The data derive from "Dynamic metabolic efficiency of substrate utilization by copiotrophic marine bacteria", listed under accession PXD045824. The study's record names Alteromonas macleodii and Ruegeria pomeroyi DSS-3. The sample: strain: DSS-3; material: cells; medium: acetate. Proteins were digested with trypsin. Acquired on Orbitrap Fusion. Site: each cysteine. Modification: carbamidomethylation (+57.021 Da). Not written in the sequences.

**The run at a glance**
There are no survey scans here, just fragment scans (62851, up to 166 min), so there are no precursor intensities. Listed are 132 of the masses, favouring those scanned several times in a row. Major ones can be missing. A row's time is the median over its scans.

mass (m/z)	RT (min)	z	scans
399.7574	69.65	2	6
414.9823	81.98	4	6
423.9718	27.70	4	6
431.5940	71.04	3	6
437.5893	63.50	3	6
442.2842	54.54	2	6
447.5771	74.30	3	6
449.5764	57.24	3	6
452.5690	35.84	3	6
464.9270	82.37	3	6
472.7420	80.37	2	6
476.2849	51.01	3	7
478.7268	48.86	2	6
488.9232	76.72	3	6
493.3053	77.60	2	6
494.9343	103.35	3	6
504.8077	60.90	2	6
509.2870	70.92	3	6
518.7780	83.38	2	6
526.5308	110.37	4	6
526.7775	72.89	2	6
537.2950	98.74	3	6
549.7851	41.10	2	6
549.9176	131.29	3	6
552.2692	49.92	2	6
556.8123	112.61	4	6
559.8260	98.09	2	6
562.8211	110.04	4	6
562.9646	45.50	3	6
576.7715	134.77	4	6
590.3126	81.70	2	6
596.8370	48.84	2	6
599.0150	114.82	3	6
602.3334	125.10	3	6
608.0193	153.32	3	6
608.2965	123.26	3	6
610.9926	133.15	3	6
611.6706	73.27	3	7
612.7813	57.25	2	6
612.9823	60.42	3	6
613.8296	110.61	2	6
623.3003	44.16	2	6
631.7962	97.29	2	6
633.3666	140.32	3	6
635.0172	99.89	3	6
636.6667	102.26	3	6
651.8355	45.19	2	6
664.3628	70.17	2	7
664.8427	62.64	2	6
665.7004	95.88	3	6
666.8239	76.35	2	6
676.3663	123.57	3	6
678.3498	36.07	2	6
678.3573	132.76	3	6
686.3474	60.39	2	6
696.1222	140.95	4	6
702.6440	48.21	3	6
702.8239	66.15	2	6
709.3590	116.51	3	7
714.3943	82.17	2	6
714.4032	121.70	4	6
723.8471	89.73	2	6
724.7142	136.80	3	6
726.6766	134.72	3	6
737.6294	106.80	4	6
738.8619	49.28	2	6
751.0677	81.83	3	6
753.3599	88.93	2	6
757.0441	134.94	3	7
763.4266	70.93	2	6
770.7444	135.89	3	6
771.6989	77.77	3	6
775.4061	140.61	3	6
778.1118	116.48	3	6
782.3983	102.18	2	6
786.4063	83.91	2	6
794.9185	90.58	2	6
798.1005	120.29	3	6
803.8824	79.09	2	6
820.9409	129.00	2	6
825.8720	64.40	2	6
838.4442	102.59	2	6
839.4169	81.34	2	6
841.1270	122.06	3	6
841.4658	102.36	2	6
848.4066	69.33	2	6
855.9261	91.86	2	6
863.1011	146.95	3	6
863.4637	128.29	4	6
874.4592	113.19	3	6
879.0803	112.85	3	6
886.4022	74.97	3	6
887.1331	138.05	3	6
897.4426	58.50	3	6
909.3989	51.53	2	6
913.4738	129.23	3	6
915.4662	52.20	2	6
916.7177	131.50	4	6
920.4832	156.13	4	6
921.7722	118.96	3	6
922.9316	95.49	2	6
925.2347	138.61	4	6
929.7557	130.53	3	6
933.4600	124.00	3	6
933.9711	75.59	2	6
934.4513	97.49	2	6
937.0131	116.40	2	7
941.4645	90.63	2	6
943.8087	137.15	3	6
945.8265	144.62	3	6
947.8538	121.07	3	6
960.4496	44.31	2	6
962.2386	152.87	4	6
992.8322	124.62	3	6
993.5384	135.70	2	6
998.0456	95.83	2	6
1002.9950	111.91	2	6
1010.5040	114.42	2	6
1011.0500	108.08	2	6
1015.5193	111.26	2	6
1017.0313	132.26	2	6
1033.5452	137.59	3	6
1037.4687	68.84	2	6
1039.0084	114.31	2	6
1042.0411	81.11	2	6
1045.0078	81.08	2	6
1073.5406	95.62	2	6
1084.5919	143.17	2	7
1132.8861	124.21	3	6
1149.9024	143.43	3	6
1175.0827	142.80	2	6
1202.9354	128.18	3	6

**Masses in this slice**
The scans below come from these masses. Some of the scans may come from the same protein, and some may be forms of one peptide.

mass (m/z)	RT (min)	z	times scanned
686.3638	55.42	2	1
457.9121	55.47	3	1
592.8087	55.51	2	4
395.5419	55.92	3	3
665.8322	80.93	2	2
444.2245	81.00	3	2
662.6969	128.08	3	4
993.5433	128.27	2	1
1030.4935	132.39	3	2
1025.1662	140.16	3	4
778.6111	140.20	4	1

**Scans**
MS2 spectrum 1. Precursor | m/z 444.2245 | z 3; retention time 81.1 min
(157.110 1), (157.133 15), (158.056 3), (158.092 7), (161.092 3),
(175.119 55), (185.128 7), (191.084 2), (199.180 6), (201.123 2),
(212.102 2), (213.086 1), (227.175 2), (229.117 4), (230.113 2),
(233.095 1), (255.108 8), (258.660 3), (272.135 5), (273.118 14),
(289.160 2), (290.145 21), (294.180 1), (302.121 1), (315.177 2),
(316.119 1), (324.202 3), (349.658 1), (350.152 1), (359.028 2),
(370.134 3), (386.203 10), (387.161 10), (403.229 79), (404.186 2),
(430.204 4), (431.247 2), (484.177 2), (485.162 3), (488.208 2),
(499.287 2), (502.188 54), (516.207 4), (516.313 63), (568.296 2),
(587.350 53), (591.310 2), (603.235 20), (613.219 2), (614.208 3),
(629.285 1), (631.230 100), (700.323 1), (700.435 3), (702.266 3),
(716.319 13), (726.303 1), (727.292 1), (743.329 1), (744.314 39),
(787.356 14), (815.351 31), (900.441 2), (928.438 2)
Possible sequences:
1) DRDDELAILDR | secure, 99%
Peak assignments:
(157.110 1) = ?, (157.133 15) = internal LA-CO, (158.056 3) = ?, (158.092 7) = y1-NH3, (161.092 3) = ?,
(175.119 55) = y1, (185.128 7) = internal LA, (191.084 2) = ?, (199.180 6) = internal IL-CO, (201.123 2) = internal LD-CO,
(212.102 2) = ?, (213.086 1) = ?, (227.175 2) = internal IL, (229.117 4) = internal LD, (230.113 2) = ?,
(233.095 1) = ?, (255.108 8) = b2-NH3, (258.660 3) = y4++, (272.135 5) = b2, (273.118 14) = y2-NH3,
(289.160 2) = ?, (290.145 21) = y2, (294.180 1) = y5++, (302.121 1) = ?, (315.177 2) = ?,
(316.119 1) = b5++, (324.202 3) = ?, (349.658 1) = ?, (350.152 1) = ?, (359.028 2) = ?,
(370.134 3) = b3-NH3, (386.203 10) = y3-NH3, (387.161 10) = b3, (403.229 79) = y3, (404.186 2) = ?,
(430.204 4) = ?, (431.247 2) = ?, (484.177 2) = b4-H2O, (485.162 3) = b4-NH3, (488.208 2) = ?,
(499.287 2) = y4-NH3, (502.188 54) = b4, (516.207 4) = internal RDDE, (516.313 63) = y4, (568.296 2) = ?,
(587.350 53) = y5, (591.310 2) = ?, (603.235 20) = a5, (613.219 2) = b5-H2O, (614.208 3) = b5-NH3,
(629.285 1) = ?, (631.230 100) = b5, (700.323 1) = ?, (700.435 3) = y6, (702.266 3) = ?,
(716.319 13) = a6, (726.303 1) = b6-H2O, (727.292 1) = b6-NH3, (743.329 1) = ?, (744.314 39) = b6,
(787.356 14) = a7, (815.351 31) = b7, (900.441 2) = a8, (928.438 2) = b8

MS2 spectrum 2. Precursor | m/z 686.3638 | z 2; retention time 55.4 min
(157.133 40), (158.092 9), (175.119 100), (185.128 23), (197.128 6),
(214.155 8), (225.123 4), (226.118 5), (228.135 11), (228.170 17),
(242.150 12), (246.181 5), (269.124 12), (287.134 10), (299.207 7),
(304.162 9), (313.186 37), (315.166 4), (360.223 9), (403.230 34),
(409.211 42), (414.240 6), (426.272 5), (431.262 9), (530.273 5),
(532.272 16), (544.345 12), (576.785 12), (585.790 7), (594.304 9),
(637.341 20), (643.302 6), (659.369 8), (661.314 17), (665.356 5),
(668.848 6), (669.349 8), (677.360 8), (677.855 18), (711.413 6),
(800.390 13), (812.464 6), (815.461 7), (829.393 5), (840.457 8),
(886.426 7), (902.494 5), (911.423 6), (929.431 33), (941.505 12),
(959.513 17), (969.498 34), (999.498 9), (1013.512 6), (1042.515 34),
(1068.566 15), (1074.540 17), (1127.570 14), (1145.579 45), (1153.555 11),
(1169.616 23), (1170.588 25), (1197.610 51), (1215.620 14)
Possible sequences:
1) ALQIEREEVER | secure, 99%
Peak assignments:
(157.133 40) = a2, (158.092 9) = y1-NH3, (175.119 100) = y1, (185.128 23) = b2, (197.128 6) = ?,
(214.155 8) = internal LQ-CO, (225.123 4) = ?, (226.118 5) = ?, (228.135 11) = ?, (228.170 17) = ?,
(242.150 12) = internal LQ, (246.181 5) = ?, (269.124 12) = ?, (287.134 10) = y2-NH3, (299.207 7) = ?,
(304.162 9) = y2, (313.186 37) = b3, (315.166 4) = ?, (360.223 9) = ?, (403.230 34) = y3,
(409.211 42) = y6++, (414.240 6) = ?, (426.272 5) = b4, (431.262 9) = ?, (530.273 5) = y8++,
(532.272 16) = y4, (544.345 12) = ?, (576.785 12) = ?, (585.790 7) = y9-NH3++, (594.304 9) = y9++,
(637.341 20) = ?, (643.302 6) = y5-H2O, (659.369 8) = ?, (661.314 17) = y5, (665.356 5) = ?,
(668.848 6) = ?, (669.349 8) = ?, (677.360 8) = precursor-H2O++, (677.855 18) = precursor-NH3++, (711.413 6) = b6,
(800.390 13) = y6-NH3, (812.464 6) = a7, (815.461 7) = ?, (829.393 5) = ?, (840.457 8) = b7,
(886.426 7) = ?, (902.494 5) = ?, (911.423 6) = ?, (929.431 33) = y7-NH3, (941.505 12) = a8,
(959.513 17) = ?, (969.498 34) = b8, (999.498 9) = ?, (1013.512 6) = ?, (1042.515 34) = y8-NH3,
(1068.566 15) = b9, (1074.540 17) = ?, (1127.570 14) = ?, (1145.579 45) = ?, (1153.555 11) = ?,
(1169.616 23) = a10, (1170.588 25) = ?, (1197.610 51) = b10, (1215.620 14) = ?
Probable co-eluting peptide: VKADGSGVDLANVK (2+), giving b2 228.170, y2 246.181, b3 299.207, y3 360.223, y4 431.262, y5 544.345, y6 659.369, y8 815.461, y9 902.494, y10 959.513, y11 1074.540, b12 1127.570, y12 1145.579

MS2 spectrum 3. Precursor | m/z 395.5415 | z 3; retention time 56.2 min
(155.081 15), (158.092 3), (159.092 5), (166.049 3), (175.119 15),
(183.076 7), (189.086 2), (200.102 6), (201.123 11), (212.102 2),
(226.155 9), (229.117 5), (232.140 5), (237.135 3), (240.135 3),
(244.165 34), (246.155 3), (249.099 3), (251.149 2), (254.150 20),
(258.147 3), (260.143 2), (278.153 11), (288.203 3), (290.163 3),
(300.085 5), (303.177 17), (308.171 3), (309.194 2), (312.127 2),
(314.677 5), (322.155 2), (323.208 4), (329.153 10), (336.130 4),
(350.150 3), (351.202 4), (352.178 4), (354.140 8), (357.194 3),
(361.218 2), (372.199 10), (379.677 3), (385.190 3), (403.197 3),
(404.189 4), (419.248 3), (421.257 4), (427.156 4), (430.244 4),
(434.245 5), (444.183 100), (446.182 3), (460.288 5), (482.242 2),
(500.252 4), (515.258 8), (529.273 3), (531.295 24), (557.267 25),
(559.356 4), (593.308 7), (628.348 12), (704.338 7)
Possible sequences:
1) RGDDLPPGVMK | secure, 99%
Peak assignments:
(155.081 15) = ?, (158.092 3) = ?, (159.092 5) = ?, (166.049 3) = ?, (175.119 15) = ?,
(183.076 7) = ?, (189.086 2) = ?, (200.102 6) = ?, (201.123 11) = ?, (212.102 2) = ?,
(226.155 9) = ?, (229.117 5) = ?, (232.140 5) = ?, (237.135 3) = ?, (240.135 3) = ?,
(244.165 34) = ?, (246.155 3) = ?, (249.099 3) = ?, (251.149 2) = ?, (254.150 20) = internal PGV,
(258.147 3) = ?, (260.143 2) = y2-H2O, (278.153 11) = y2, (288.203 3) = ?, (290.163 3) = ?,
(300.085 5) = ?, (303.177 17) = ?, (308.171 3) = ?, (309.194 2) = ?, (312.127 2) = b3-NH3,
(314.677 5) = y6++, (322.155 2) = ?, (323.208 4) = ?, (329.153 10) = b3, (336.130 4) = ?,
(350.150 3) = ?, (351.202 4) = internal PPGV, (352.178 4) = ?, (354.140 8) = ?, (357.194 3) = ?,
(361.218 2) = ?, (372.199 10) = ?, (379.677 3) = ?, (385.190 3) = internal PGVM, (403.197 3) = ?,
(404.189 4) = ?, (419.248 3) = ?, (421.257 4) = ?, (427.156 4) = b4-NH3, (430.244 4) = ?,
(434.245 5) = y4, (444.183 100) = b4, (446.182 3) = ?, (460.288 5) = ?, (482.242 2) = internal PPGVM,
(500.252 4) = ?, (515.258 8) = ?, (529.273 3) = a5, (531.295 24) = y5, (557.267 25) = b5,
(559.356 4) = ?, (593.308 7) = ?, (628.348 12) = y6, (704.338 7) = ?

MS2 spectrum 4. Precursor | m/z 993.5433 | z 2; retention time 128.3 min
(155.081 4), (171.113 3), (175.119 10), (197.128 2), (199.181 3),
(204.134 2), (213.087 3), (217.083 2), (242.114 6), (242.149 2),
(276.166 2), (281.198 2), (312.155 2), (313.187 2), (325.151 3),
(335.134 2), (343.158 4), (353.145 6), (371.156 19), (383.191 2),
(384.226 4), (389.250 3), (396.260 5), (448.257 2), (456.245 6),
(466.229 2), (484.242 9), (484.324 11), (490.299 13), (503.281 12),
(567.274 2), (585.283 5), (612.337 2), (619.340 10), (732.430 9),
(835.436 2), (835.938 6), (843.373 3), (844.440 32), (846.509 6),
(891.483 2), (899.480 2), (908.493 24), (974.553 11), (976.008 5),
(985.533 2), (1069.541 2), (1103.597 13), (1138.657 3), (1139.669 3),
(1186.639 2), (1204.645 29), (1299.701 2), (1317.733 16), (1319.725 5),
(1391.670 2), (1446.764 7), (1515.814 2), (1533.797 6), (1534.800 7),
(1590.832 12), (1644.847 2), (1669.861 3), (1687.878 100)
Possible sequences:
1) GIKPGSEITEELLETLTR | secure, 99%
Peak assignments:
(155.081 4) = internal PG, (171.113 3) = b2, (175.119 10) = y1, (197.128 2) = ?, (199.181 3) = ?,
(204.134 2) = ?, (213.087 3) = ?, (217.083 2) = internal SE, (242.114 6) = internal PGS, (242.149 2) = ?,
(276.166 2) = y2, (281.198 2) = b3-H2O, (312.155 2) = ?, (313.187 2) = ?, (325.151 3) = ?,
(335.134 2) = ?, (343.158 4) = ?, (353.145 6) = ?, (371.156 19) = internal PGSE, (383.191 2) = ?,
(384.226 4) = ?, (389.250 3) = y3, (396.260 5) = b4, (448.257 2) = ?, (456.245 6) = ?,
(466.229 2) = ?, (484.242 9) = internal PGSEI, (484.324 11) = ?, (490.299 13) = y4, (503.281 12) = ?,
(567.274 2) = ?, (585.283 5) = ?, (612.337 2) = ?, (619.340 10) = y5, (732.430 9) = y6,
(835.436 2) = y15-H2O++, (835.938 6) = y15-NH3++, (843.373 3) = ?, (844.440 32) = y15++, (846.509 6) = ?,
(891.483 2) = ?, (899.480 2) = y16-H2O++, (908.493 24) = y16++, (974.553 11) = y8, (976.008 5) = ?,
(985.533 2) = ?, (1069.541 2) = ?, (1103.597 13) = y9, (1138.657 3) = ?, (1139.669 3) = ?,
(1186.639 2) = y10-H2O, (1204.645 29) = y10, (1299.701 2) = y11-H2O, (1317.733 16) = y11, (1319.725 5) = ?,
(1391.670 2) = ?, (1446.764 7) = y12, (1515.814 2) = ?, (1533.797 6) = y13, (1534.800 7) = y13 iso1,
(1590.832 12) = y14, (1644.847 2) = ?, (1669.861 3) = y15-H2O, (1687.878 100) = y15

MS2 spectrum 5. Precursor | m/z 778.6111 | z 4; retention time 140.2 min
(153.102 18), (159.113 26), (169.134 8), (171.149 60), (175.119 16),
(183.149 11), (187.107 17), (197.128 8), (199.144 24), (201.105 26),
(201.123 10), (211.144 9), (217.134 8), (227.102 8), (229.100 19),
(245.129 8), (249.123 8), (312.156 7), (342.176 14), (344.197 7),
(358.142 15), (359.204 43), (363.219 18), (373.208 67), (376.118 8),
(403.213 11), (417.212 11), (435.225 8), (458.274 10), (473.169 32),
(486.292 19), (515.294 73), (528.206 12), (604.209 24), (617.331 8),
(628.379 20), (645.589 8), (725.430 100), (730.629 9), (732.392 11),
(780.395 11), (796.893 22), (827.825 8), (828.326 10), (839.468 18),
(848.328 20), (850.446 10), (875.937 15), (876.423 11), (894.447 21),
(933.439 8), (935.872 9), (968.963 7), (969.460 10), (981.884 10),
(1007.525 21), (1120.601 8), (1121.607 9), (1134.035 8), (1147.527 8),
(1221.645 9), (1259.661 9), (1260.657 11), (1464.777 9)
Possible sequences:
1) VVPMEDMPFLADGTPVDFCLNPLGVPSR + a calcium ion in place of two protons (+37.947 Da) (site open) | uncertain, 40%
2) anything else | uncertain, 60%
Peak assignments:
(153.102 18) = ?, (159.113 26) = ?, (169.134 8) = ?, (171.149 60) = a2, (175.119 16) = y1,
(183.149 11) = ?, (187.107 17) = ?, (197.128 8) = ?, (199.144 24) = b2, (201.105 26) = ?,
(201.123 10) = ?, (211.144 9) = ?, (217.134 8) = ?, (227.102 8) = ?, (229.100 19) = ?,
(245.129 8) = ?, (249.123 8) = ?, (312.156 7) = ?, (342.176 14) = y3-NH3, (344.197 7) = ?,
(358.142 15) = internal PME, (359.204 43) = y3, (363.219 18) = y7++, (373.208 67) = ?, (376.118 8) = internal MED,
(403.213 11) = ?, (417.212 11) = ?, (435.225 8) = ?, (458.274 10) = y4, (473.169 32) = internal PMED,
(486.292 19) = ?, (515.294 73) = y5, (528.206 12) = ?, (604.209 24) = internal PMEDM, (617.331 8) = ?,
(628.379 20) = y6, (645.589 8) = ?, (725.430 100) = y7, (730.629 9) = ?, (732.392 11) = ?,
(780.395 11) = ?, (796.893 22) = ?, (827.825 8) = ?, (828.326 10) = ?, (839.468 18) = y8,
(848.328 20) = ?, (850.446 10) = ?, (875.937 15) = ?, (876.423 11) = ?, (894.447 21) = ?,
(933.439 8) = ?, (935.872 9) = ?, (968.963 7) = ?, (969.460 10) = ?, (981.884 10) = ?,
(1007.525 21) = ?, (1120.601 8) = ?, (1121.607 9) = ?, (1134.035 8) = ?, (1147.527 8) = ?,
(1221.645 9) = ?, (1259.661 9) = y11, (1260.657 11) = y11 iso1, (1464.777 9) = ?

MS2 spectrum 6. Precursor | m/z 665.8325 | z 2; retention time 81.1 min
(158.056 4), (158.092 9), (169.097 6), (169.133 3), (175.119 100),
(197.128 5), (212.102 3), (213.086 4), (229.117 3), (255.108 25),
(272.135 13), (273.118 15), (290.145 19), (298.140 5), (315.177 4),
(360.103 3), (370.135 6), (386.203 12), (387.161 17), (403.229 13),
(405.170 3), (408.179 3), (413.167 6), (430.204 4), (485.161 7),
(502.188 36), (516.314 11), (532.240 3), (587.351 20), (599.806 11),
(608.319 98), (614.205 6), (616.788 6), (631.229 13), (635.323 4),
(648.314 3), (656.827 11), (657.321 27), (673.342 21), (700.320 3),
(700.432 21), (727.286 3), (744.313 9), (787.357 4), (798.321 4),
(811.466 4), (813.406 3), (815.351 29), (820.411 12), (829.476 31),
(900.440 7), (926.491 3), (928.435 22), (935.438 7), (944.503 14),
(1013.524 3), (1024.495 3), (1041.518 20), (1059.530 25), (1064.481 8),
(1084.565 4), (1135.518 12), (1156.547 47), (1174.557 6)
The same neutral mass as scan 1, in a different charge state and at about the same time. The peaks in common include that scan's b7, b8, y1, y2, y3, y4, y5 and y6.
Possible sequences:
1) DRDDELAILDR | secure, 99%
Peak assignments:
(158.056 4) = ?, (158.092 9) = y1-NH3, (169.097 6) = ?, (169.133 3) = ?, (175.119 100) = y1,
(197.128 5) = ?, (212.102 3) = ?, (213.086 4) = ?, (229.117 3) = internal LD, (255.108 25) = b2-NH3,
(272.135 13) = b2, (273.118 15) = y2-NH3, (290.145 19) = y2, (298.140 5) = ?, (315.177 4) = ?,
(360.103 3) = internal DDE, (370.135 6) = b3-NH3, (386.203 12) = y3-NH3, (387.161 17) = b3, (403.229 13) = y3,
(405.170 3) = ?, (408.179 3) = b7++, (413.167 6) = ?, (430.204 4) = ?, (485.161 7) = b4-NH3,
(502.188 36) = b4, (516.314 11) = y4, (532.240 3) = ?, (587.351 20) = y5, (599.806 11) = y10-NH3++,
(608.319 98) = y10++, (614.205 6) = b5-NH3, (616.788 6) = ?, (631.229 13) = b5, (635.323 4) = ?,
(648.314 3) = ?, (656.827 11) = precursor-H2O++, (657.321 27) = precursor-NH3++, (673.342 21) = ?, (700.320 3) = ?,
(700.432 21) = y6, (727.286 3) = b6-NH3, (744.313 9) = b6, (787.357 4) = a7, (798.321 4) = b7-NH3,
(811.466 4) = y7-H2O, (813.406 3) = ?, (815.351 29) = b7, (820.411 12) = ?, (829.476 31) = y7,
(900.440 7) = a8, (926.491 3) = y8-H2O, (928.435 22) = b8, (935.438 7) = ?, (944.503 14) = y8,
(1013.524 3) = a9, (1024.495 3) = b9-NH3, (1041.518 20) = b9, (1059.530 25) = y9, (1064.481 8) = ?,
(1084.565 4) = ?, (1135.518 12) = ?, (1156.547 47) = b10, (1174.557 6) = ?
Probable co-eluting peptide: VPAEDFPALCGR (2+), giving b2 197.128, y6 673.342, y7 820.411, y8 935.438, y9 1064.481, y10 1135.518

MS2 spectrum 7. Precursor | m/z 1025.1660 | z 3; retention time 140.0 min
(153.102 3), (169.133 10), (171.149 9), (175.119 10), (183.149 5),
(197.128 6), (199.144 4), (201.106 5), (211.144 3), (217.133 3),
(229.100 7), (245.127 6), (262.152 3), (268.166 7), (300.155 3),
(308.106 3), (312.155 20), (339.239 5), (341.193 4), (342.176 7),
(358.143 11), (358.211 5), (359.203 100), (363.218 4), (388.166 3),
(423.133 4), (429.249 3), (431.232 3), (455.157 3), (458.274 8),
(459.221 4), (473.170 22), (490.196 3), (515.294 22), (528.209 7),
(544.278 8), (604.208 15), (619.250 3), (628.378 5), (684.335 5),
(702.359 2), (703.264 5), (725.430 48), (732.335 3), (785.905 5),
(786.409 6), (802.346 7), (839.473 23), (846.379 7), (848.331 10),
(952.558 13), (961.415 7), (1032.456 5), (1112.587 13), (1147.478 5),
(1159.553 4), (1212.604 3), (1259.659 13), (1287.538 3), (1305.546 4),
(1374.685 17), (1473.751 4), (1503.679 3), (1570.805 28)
Possible sequences:
1) VVPMEDMPFLADGTPVDFCLNPLGVPSR | secure, 99%
Peak assignments:
(153.102 3) = ?, (169.133 10) = internal VP-CO, (171.149 9) = a2, (175.119 10) = y1, (183.149 5) = internal PL-CO,
(197.128 6) = internal VP, (199.144 4) = b2, (201.106 5) = internal PM-CO, (211.144 3) = internal PL, (217.133 3) = ?,
(229.100 7) = internal PM, (245.127 6) = y2-NH3, (262.152 3) = y2, (268.166 7) = internal PLG, (300.155 3) = internal LAD,
(308.106 3) = internal FC, (312.155 20) = internal PVD, (339.239 5) = ?, (341.193 4) = y3-H2O, (342.176 7) = y3-NH3,
(358.143 11) = internal PME, (358.211 5) = internal PFL, (359.203 100) = y3, (363.218 4) = y7++, (388.166 3) = internal CLN,
(423.133 4) = internal DFC, (429.249 3) = internal PFLA, (431.232 3) = ?, (455.157 3) = ?, (458.274 8) = y4,
(459.221 4) = internal PVDF, (473.170 22) = internal PMED, (490.196 3) = ?, (515.294 22) = y5, (528.209 7) = ?,
(544.278 8) = internal PFLAD, (604.208 15) = internal PMEDM, (619.250 3) = ?, (628.378 5) = y6, (684.335 5) = ?,
(702.359 2) = ?, (703.264 5) = ?, (725.430 48) = y7, (732.335 3) = internal PVDFCL, (785.905 5) = y14++,
(786.409 6) = y14++ iso1, (802.346 7) = b7, (839.473 23) = y8, (846.379 7) = ?, (848.331 10) = ?,
(952.558 13) = y9, (961.415 7) = ?, (1032.456 5) = ?, (1112.587 13) = y10, (1147.478 5) = ?,
(1159.553 4) = b10, (1212.604 3) = ?, (1259.659 13) = y11, (1287.538 3) = ?, (1305.546 4) = ?,
(1374.685 17) = y12, (1473.751 4) = y13, (1503.679 3) = b14, (1570.805 28) = y14

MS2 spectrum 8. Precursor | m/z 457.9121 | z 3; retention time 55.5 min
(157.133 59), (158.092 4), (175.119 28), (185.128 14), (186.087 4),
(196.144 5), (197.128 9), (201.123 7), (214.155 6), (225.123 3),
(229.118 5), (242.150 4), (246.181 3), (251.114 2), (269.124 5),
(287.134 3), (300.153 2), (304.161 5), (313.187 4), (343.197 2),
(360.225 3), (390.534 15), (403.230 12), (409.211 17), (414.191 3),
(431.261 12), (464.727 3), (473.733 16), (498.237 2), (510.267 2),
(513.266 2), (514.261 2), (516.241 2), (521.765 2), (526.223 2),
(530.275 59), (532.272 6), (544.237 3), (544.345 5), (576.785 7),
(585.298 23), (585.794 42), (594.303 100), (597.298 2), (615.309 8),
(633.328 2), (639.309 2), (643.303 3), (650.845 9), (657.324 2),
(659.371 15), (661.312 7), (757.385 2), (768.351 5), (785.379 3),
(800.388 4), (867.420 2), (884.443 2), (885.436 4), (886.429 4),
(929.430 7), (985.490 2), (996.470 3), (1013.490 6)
Same neutral mass as scan 2, at another charge and at about the same time. Shared peaks include scan 2's y1, y2, y3, y4, y5, y6++, y8++ and y9++.
Possible sequences:
1) ALQIEREEVER | secure, 99%
Peak assignments:
(157.133 59) = a2, (158.092 4) = y1-NH3, (175.119 28) = y1, (185.128 14) = b2, (186.087 4) = ?,
(196.144 5) = ?, (197.128 9) = ?, (201.123 7) = internal EV-CO, (214.155 6) = internal LQ-CO, (225.123 3) = ?,
(229.118 5) = internal EV, (242.150 4) = internal LQ, (246.181 3) = ?, (251.114 2) = ?, (269.124 5) = ?,
(287.134 3) = y2-NH3, (300.153 2) = ?, (304.161 5) = y2, (313.187 4) = b3, (343.197 2) = ?,
(360.225 3) = ?, (390.534 15) = ?, (403.230 12) = y3, (409.211 17) = y6++, (414.191 3) = ?,
(431.261 12) = ?, (464.727 3) = y7-H2O++, (473.733 16) = y7++, (498.237 2) = ?, (510.267 2) = ?,
(513.266 2) = ?, (514.261 2) = y4-H2O, (516.241 2) = ?, (521.765 2) = y8-NH3++, (526.223 2) = ?,
(530.275 59) = y8++, (532.272 6) = y4, (544.237 3) = internal EREE, (544.345 5) = ?, (576.785 7) = ?,
(585.298 23) = y9-H2O++, (585.794 42) = y9-NH3++, (594.303 100) = y9++, (597.298 2) = ?, (615.309 8) = ?,
(633.328 2) = ?, (639.309 2) = ?, (643.303 3) = y5-H2O, (650.845 9) = y10++, (657.324 2) = ?,
(659.371 15) = ?, (661.312 7) = y5, (757.385 2) = ?, (768.351 5) = ?, (785.379 3) = ?,
(800.388 4) = y6-NH3, (867.420 2) = ?, (884.443 2) = ?, (885.436 4) = ?, (886.429 4) = ?,
(929.430 7) = y7-NH3, (985.490 2) = ?, (996.470 3) = ?, (1013.490 6) = ?
Probable co-eluting peptide: VKADGSGVDLANVK (3+), giving y2 246.181, y3 360.225, y4 431.261, y5 544.345, b7 615.309, y6 659.371

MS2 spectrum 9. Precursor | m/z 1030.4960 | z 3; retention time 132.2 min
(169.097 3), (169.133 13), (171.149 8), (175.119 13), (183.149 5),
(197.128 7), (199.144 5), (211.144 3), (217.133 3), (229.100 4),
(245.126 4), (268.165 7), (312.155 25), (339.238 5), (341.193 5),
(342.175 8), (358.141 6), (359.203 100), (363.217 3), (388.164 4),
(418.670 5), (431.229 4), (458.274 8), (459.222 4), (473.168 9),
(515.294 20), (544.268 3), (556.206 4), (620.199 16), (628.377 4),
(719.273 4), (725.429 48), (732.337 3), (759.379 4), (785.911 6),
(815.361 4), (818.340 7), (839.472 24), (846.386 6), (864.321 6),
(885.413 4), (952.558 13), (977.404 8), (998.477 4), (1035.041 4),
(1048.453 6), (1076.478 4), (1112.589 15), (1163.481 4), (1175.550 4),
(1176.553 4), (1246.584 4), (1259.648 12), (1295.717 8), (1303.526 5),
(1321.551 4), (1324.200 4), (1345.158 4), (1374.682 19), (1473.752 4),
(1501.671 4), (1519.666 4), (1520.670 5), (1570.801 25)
Compared with scan 7, the neutral mass is about 15.99 Da heavier. Recurring here: scan 7's y8, y9, y10, y11, y12, y13, y14 and y14++. Shifted by that mass: scan 7's b7 to 818.340, b10 to 1175.550, b14 to 1519.666.
Possible sequences:
1) VVPMEDM(ox)PFLADGTPVDFCLNPLGVPSR | uncertain, 55%
2) VVPM(ox)EDMPFLADGTPVDFCLNPLGVPSR | uncertain, 40%
Peak assignments, assuming the first:
(169.097 3) = ?, (169.133 13) = internal VP-CO, (171.149 8) = a2, (175.119 13) = y1, (183.149 5) = internal PL-CO,
(197.128 7) = internal VP, (199.144 5) = b2, (211.144 3) = internal PL, (217.133 3) = ?, (229.100 4) = internal PM,
(245.126 4) = y2-NH3, (268.165 7) = internal PLG, (312.155 25) = internal PVD, (339.238 5) = ?, (341.193 5) = y3-H2O,
(342.175 8) = y3-NH3, (358.141 6) = internal PME, (359.203 100) = y3, (363.217 3) = y7++, (388.164 4) = internal CLN,
(418.670 5) = ?, (431.229 4) = ?, (458.274 8) = y4, (459.222 4) = internal PVDF, (473.168 9) = internal PMED,
(515.294 20) = y5, (544.268 3) = ?, (556.206 4) = ?, (620.199 16) = ?, (628.377 4) = y6,
(719.273 4) = ?, (725.429 48) = y7, (732.337 3) = internal PVDFCL, (759.379 4) = ?, (785.911 6) = y14++,
(815.361 4) = ?, (818.340 7) = b7, (839.472 24) = y8, (846.386 6) = ?, (864.321 6) = ?,
(885.413 4) = ?, (952.558 13) = y9, (977.404 8) = ?, (998.477 4) = ?, (1035.041 4) = ?,
(1048.453 6) = ?, (1076.478 4) = ?, (1112.589 15) = y10, (1163.481 4) = ?, (1175.550 4) = b10,
(1176.553 4) = b10 iso1, (1246.584 4) = b11, (1259.648 12) = y11, (1295.717 8) = ?, (1303.526 5) = ?,
(1321.551 4) = ?, (1324.200 4) = ?, (1345.158 4) = ?, (1374.682 19) = y12, (1473.752 4) = y13,
(1501.671 4) = b14-H2O, (1519.666 4) = b14, (1520.670 5) = b14 iso1, (1570.801 25) = y14

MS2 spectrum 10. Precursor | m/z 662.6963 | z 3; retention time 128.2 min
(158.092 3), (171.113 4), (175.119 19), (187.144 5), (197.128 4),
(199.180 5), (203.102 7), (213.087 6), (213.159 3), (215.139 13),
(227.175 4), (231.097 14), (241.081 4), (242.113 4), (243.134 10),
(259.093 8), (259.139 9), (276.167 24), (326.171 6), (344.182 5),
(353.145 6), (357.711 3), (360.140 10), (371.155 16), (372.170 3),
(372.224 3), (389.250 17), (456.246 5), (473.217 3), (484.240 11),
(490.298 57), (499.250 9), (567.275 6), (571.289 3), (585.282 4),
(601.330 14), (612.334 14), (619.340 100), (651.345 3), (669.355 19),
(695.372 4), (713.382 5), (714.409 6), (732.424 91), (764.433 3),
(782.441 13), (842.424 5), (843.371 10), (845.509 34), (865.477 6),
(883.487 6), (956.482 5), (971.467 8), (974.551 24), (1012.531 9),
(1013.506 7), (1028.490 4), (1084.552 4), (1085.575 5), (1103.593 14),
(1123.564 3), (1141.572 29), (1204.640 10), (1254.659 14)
Same neutral mass as scan 4, in a different charge state and at about the same time. Recurring here: that scan's y2, y3, y4, y5, y6, y8, y9 and y10.
Possible sequences:
1) GIKPGSEITEELLETLTR | secure, 99%
Peak assignments:
(158.092 3) = y1-NH3, (171.113 4) = b2, (175.119 19) = y1, (187.144 5) = internal IT-CO, (197.128 4) = internal IT-H2O,
(199.180 5) = internal LL-CO, (203.102 7) = internal TE-CO, (213.087 6) = internal TE-H2O, (213.159 3) = ?, (215.139 13) = internal IT,
(227.175 4) = internal LL, (231.097 14) = internal TE, (241.081 4) = internal EE-H2O, (242.113 4) = internal PGS, (243.134 10) = internal EI,
(259.093 8) = internal EE, (259.139 9) = y2-NH3, (276.167 24) = y2, (326.171 6) = internal EIT-H2O, (344.182 5) = internal EIT,
(353.145 6) = ?, (357.711 3) = y6-H2O++, (360.140 10) = internal TEE, (371.155 16) = internal PGSE, (372.170 3) = ?,
(372.224 3) = y3-NH3, (389.250 17) = y3, (456.246 5) = ?, (473.217 3) = ?, (484.240 11) = internal PGSEI,
(490.298 57) = y4, (499.250 9) = ?, (567.275 6) = ?, (571.289 3) = b11++, (585.282 4) = ?,
(601.330 14) = y5-H2O, (612.334 14) = ?, (619.340 100) = y5, (651.345 3) = b7-H2O, (669.355 19) = b7,
(695.372 4) = ?, (713.382 5) = ?, (714.409 6) = y6-H2O, (732.424 91) = y6, (764.433 3) = b8-H2O,
(782.441 13) = b8, (842.424 5) = ?, (843.371 10) = ?, (845.509 34) = y7, (865.477 6) = b9-H2O,
(883.487 6) = b9, (956.482 5) = ?, (971.467 8) = ?, (974.551 24) = y8, (1012.531 9) = b10,
(1013.506 7) = ?, (1028.490 4) = ?, (1084.552 4) = ?, (1085.575 5) = y9-H2O, (1103.593 14) = y9,
(1123.564 3) = b11-H2O, (1141.572 29) = b11, (1204.640 10) = y10, (1254.659 14) = b12

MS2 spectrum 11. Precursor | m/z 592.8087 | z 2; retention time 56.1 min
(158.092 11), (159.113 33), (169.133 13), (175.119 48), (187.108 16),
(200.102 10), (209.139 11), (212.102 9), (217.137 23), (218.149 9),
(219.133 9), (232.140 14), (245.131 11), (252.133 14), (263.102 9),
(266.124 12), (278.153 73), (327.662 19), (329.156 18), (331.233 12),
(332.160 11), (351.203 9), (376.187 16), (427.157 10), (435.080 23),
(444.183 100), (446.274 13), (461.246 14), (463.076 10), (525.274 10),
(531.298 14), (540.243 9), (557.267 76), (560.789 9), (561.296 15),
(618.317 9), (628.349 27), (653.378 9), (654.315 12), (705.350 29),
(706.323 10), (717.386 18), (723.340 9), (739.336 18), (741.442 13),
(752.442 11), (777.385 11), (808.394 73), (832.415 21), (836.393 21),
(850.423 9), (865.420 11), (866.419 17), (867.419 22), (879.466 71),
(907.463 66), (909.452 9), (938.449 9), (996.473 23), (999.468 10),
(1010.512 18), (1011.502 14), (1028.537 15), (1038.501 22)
Same neutral mass as scan 3, in a different charge state and at about the same time. Recurring here: that scan's b3, b4, b5, y2, y5 and y6.
Possible sequences:
1) RGDDLPPGVMK | secure, 99%
Peak assignments:
(158.092 11) = ?, (159.113 33) = ?, (169.133 13) = ?, (175.119 48) = ?, (187.108 16) = ?,
(200.102 10) = ?, (209.139 11) = ?, (212.102 9) = ?, (217.137 23) = ?, (218.149 9) = ?,
(219.133 9) = ?, (232.140 14) = ?, (245.131 11) = ?, (252.133 14) = internal PPG, (263.102 9) = ?,
(266.124 12) = ?, (278.153 73) = y2, (327.662 19) = b6++, (329.156 18) = b3, (331.233 12) = ?,
(332.160 11) = ?, (351.203 9) = internal PPGV, (376.187 16) = b7++, (427.157 10) = b4-NH3, (435.080 23) = ?,
(444.183 100) = b4, (446.274 13) = ?, (461.246 14) = ?, (463.076 10) = ?, (525.274 10) = ?,
(531.298 14) = y5, (540.243 9) = b5-NH3, (557.267 76) = b5, (560.789 9) = ?, (561.296 15) = ?,
(618.317 9) = ?, (628.349 27) = y6, (653.378 9) = ?, (654.315 12) = b6, (705.350 29) = ?,
(706.323 10) = ?, (717.386 18) = ?, (723.340 9) = ?, (739.336 18) = ?, (741.442 13) = ?,
(752.442 11) = ?, (777.385 11) = ?, (808.394 73) = b8, (832.415 21) = ?, (836.393 21) = ?,
(850.423 9) = ?, (865.420 11) = ?, (866.419 17) = ?, (867.419 22) = ?, (879.466 71) = a9,
(907.463 66) = b9, (909.452 9) = ?, (938.449 9) = ?, (996.473 23) = ?, (999.468 10) = ?,
(1010.512 18) = a10, (1011.502 14) = ?, (1028.537 15) = ?, (1038.501 22) = b10
Probable co-eluting peptide: VSYMSGDVATR (2+), giving y1 175.119, b2 187.108, y4 446.274, y5 561.296, y6 618.317, y7 705.350, y8 836.393

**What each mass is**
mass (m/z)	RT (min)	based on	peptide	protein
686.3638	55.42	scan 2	ALQIEREEVER	rpoB
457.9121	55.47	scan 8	ALQIEREEVER	rpoB
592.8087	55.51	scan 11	RGDDLPPGVMK	rpoB
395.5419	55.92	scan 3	RGDDLPPGVMK	rpoB
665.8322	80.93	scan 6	DRDDELAILDR	rpoB
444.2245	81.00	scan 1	DRDDELAILDR	rpoB
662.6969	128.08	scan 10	GIKPGSEITEELLETLTR	rpoB
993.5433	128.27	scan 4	GIKPGSEITEELLETLTR	rpoB
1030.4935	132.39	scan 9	VVPMEDM(ox)PFLADGTPVDFCLNPLGVPSR (site uncertain)	rpoB
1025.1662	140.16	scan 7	VVPMEDMPFLADGTPVDFCLNPLGVPSR	rpoB
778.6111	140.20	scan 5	VVPMEDMPFLADGTPVDFCLNPLGVPSR with a calcium ion in place of two protons (+37.947 Da) (unlocalised) (only a guess)	rpoB, if the peptide is right

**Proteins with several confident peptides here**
- Scans 1, 2, 3, 4, 6, 7, 8, 9, 10 and 11: 5 peptides of DNA-directed RNA polymerase subunit beta (rpoB, Q5LMQ5). These scans cover residues 964-974, 978-988, 1009-1026, 1070-1080 and 1111-1138 of its 1378 residues. Scan 5 may belong here too.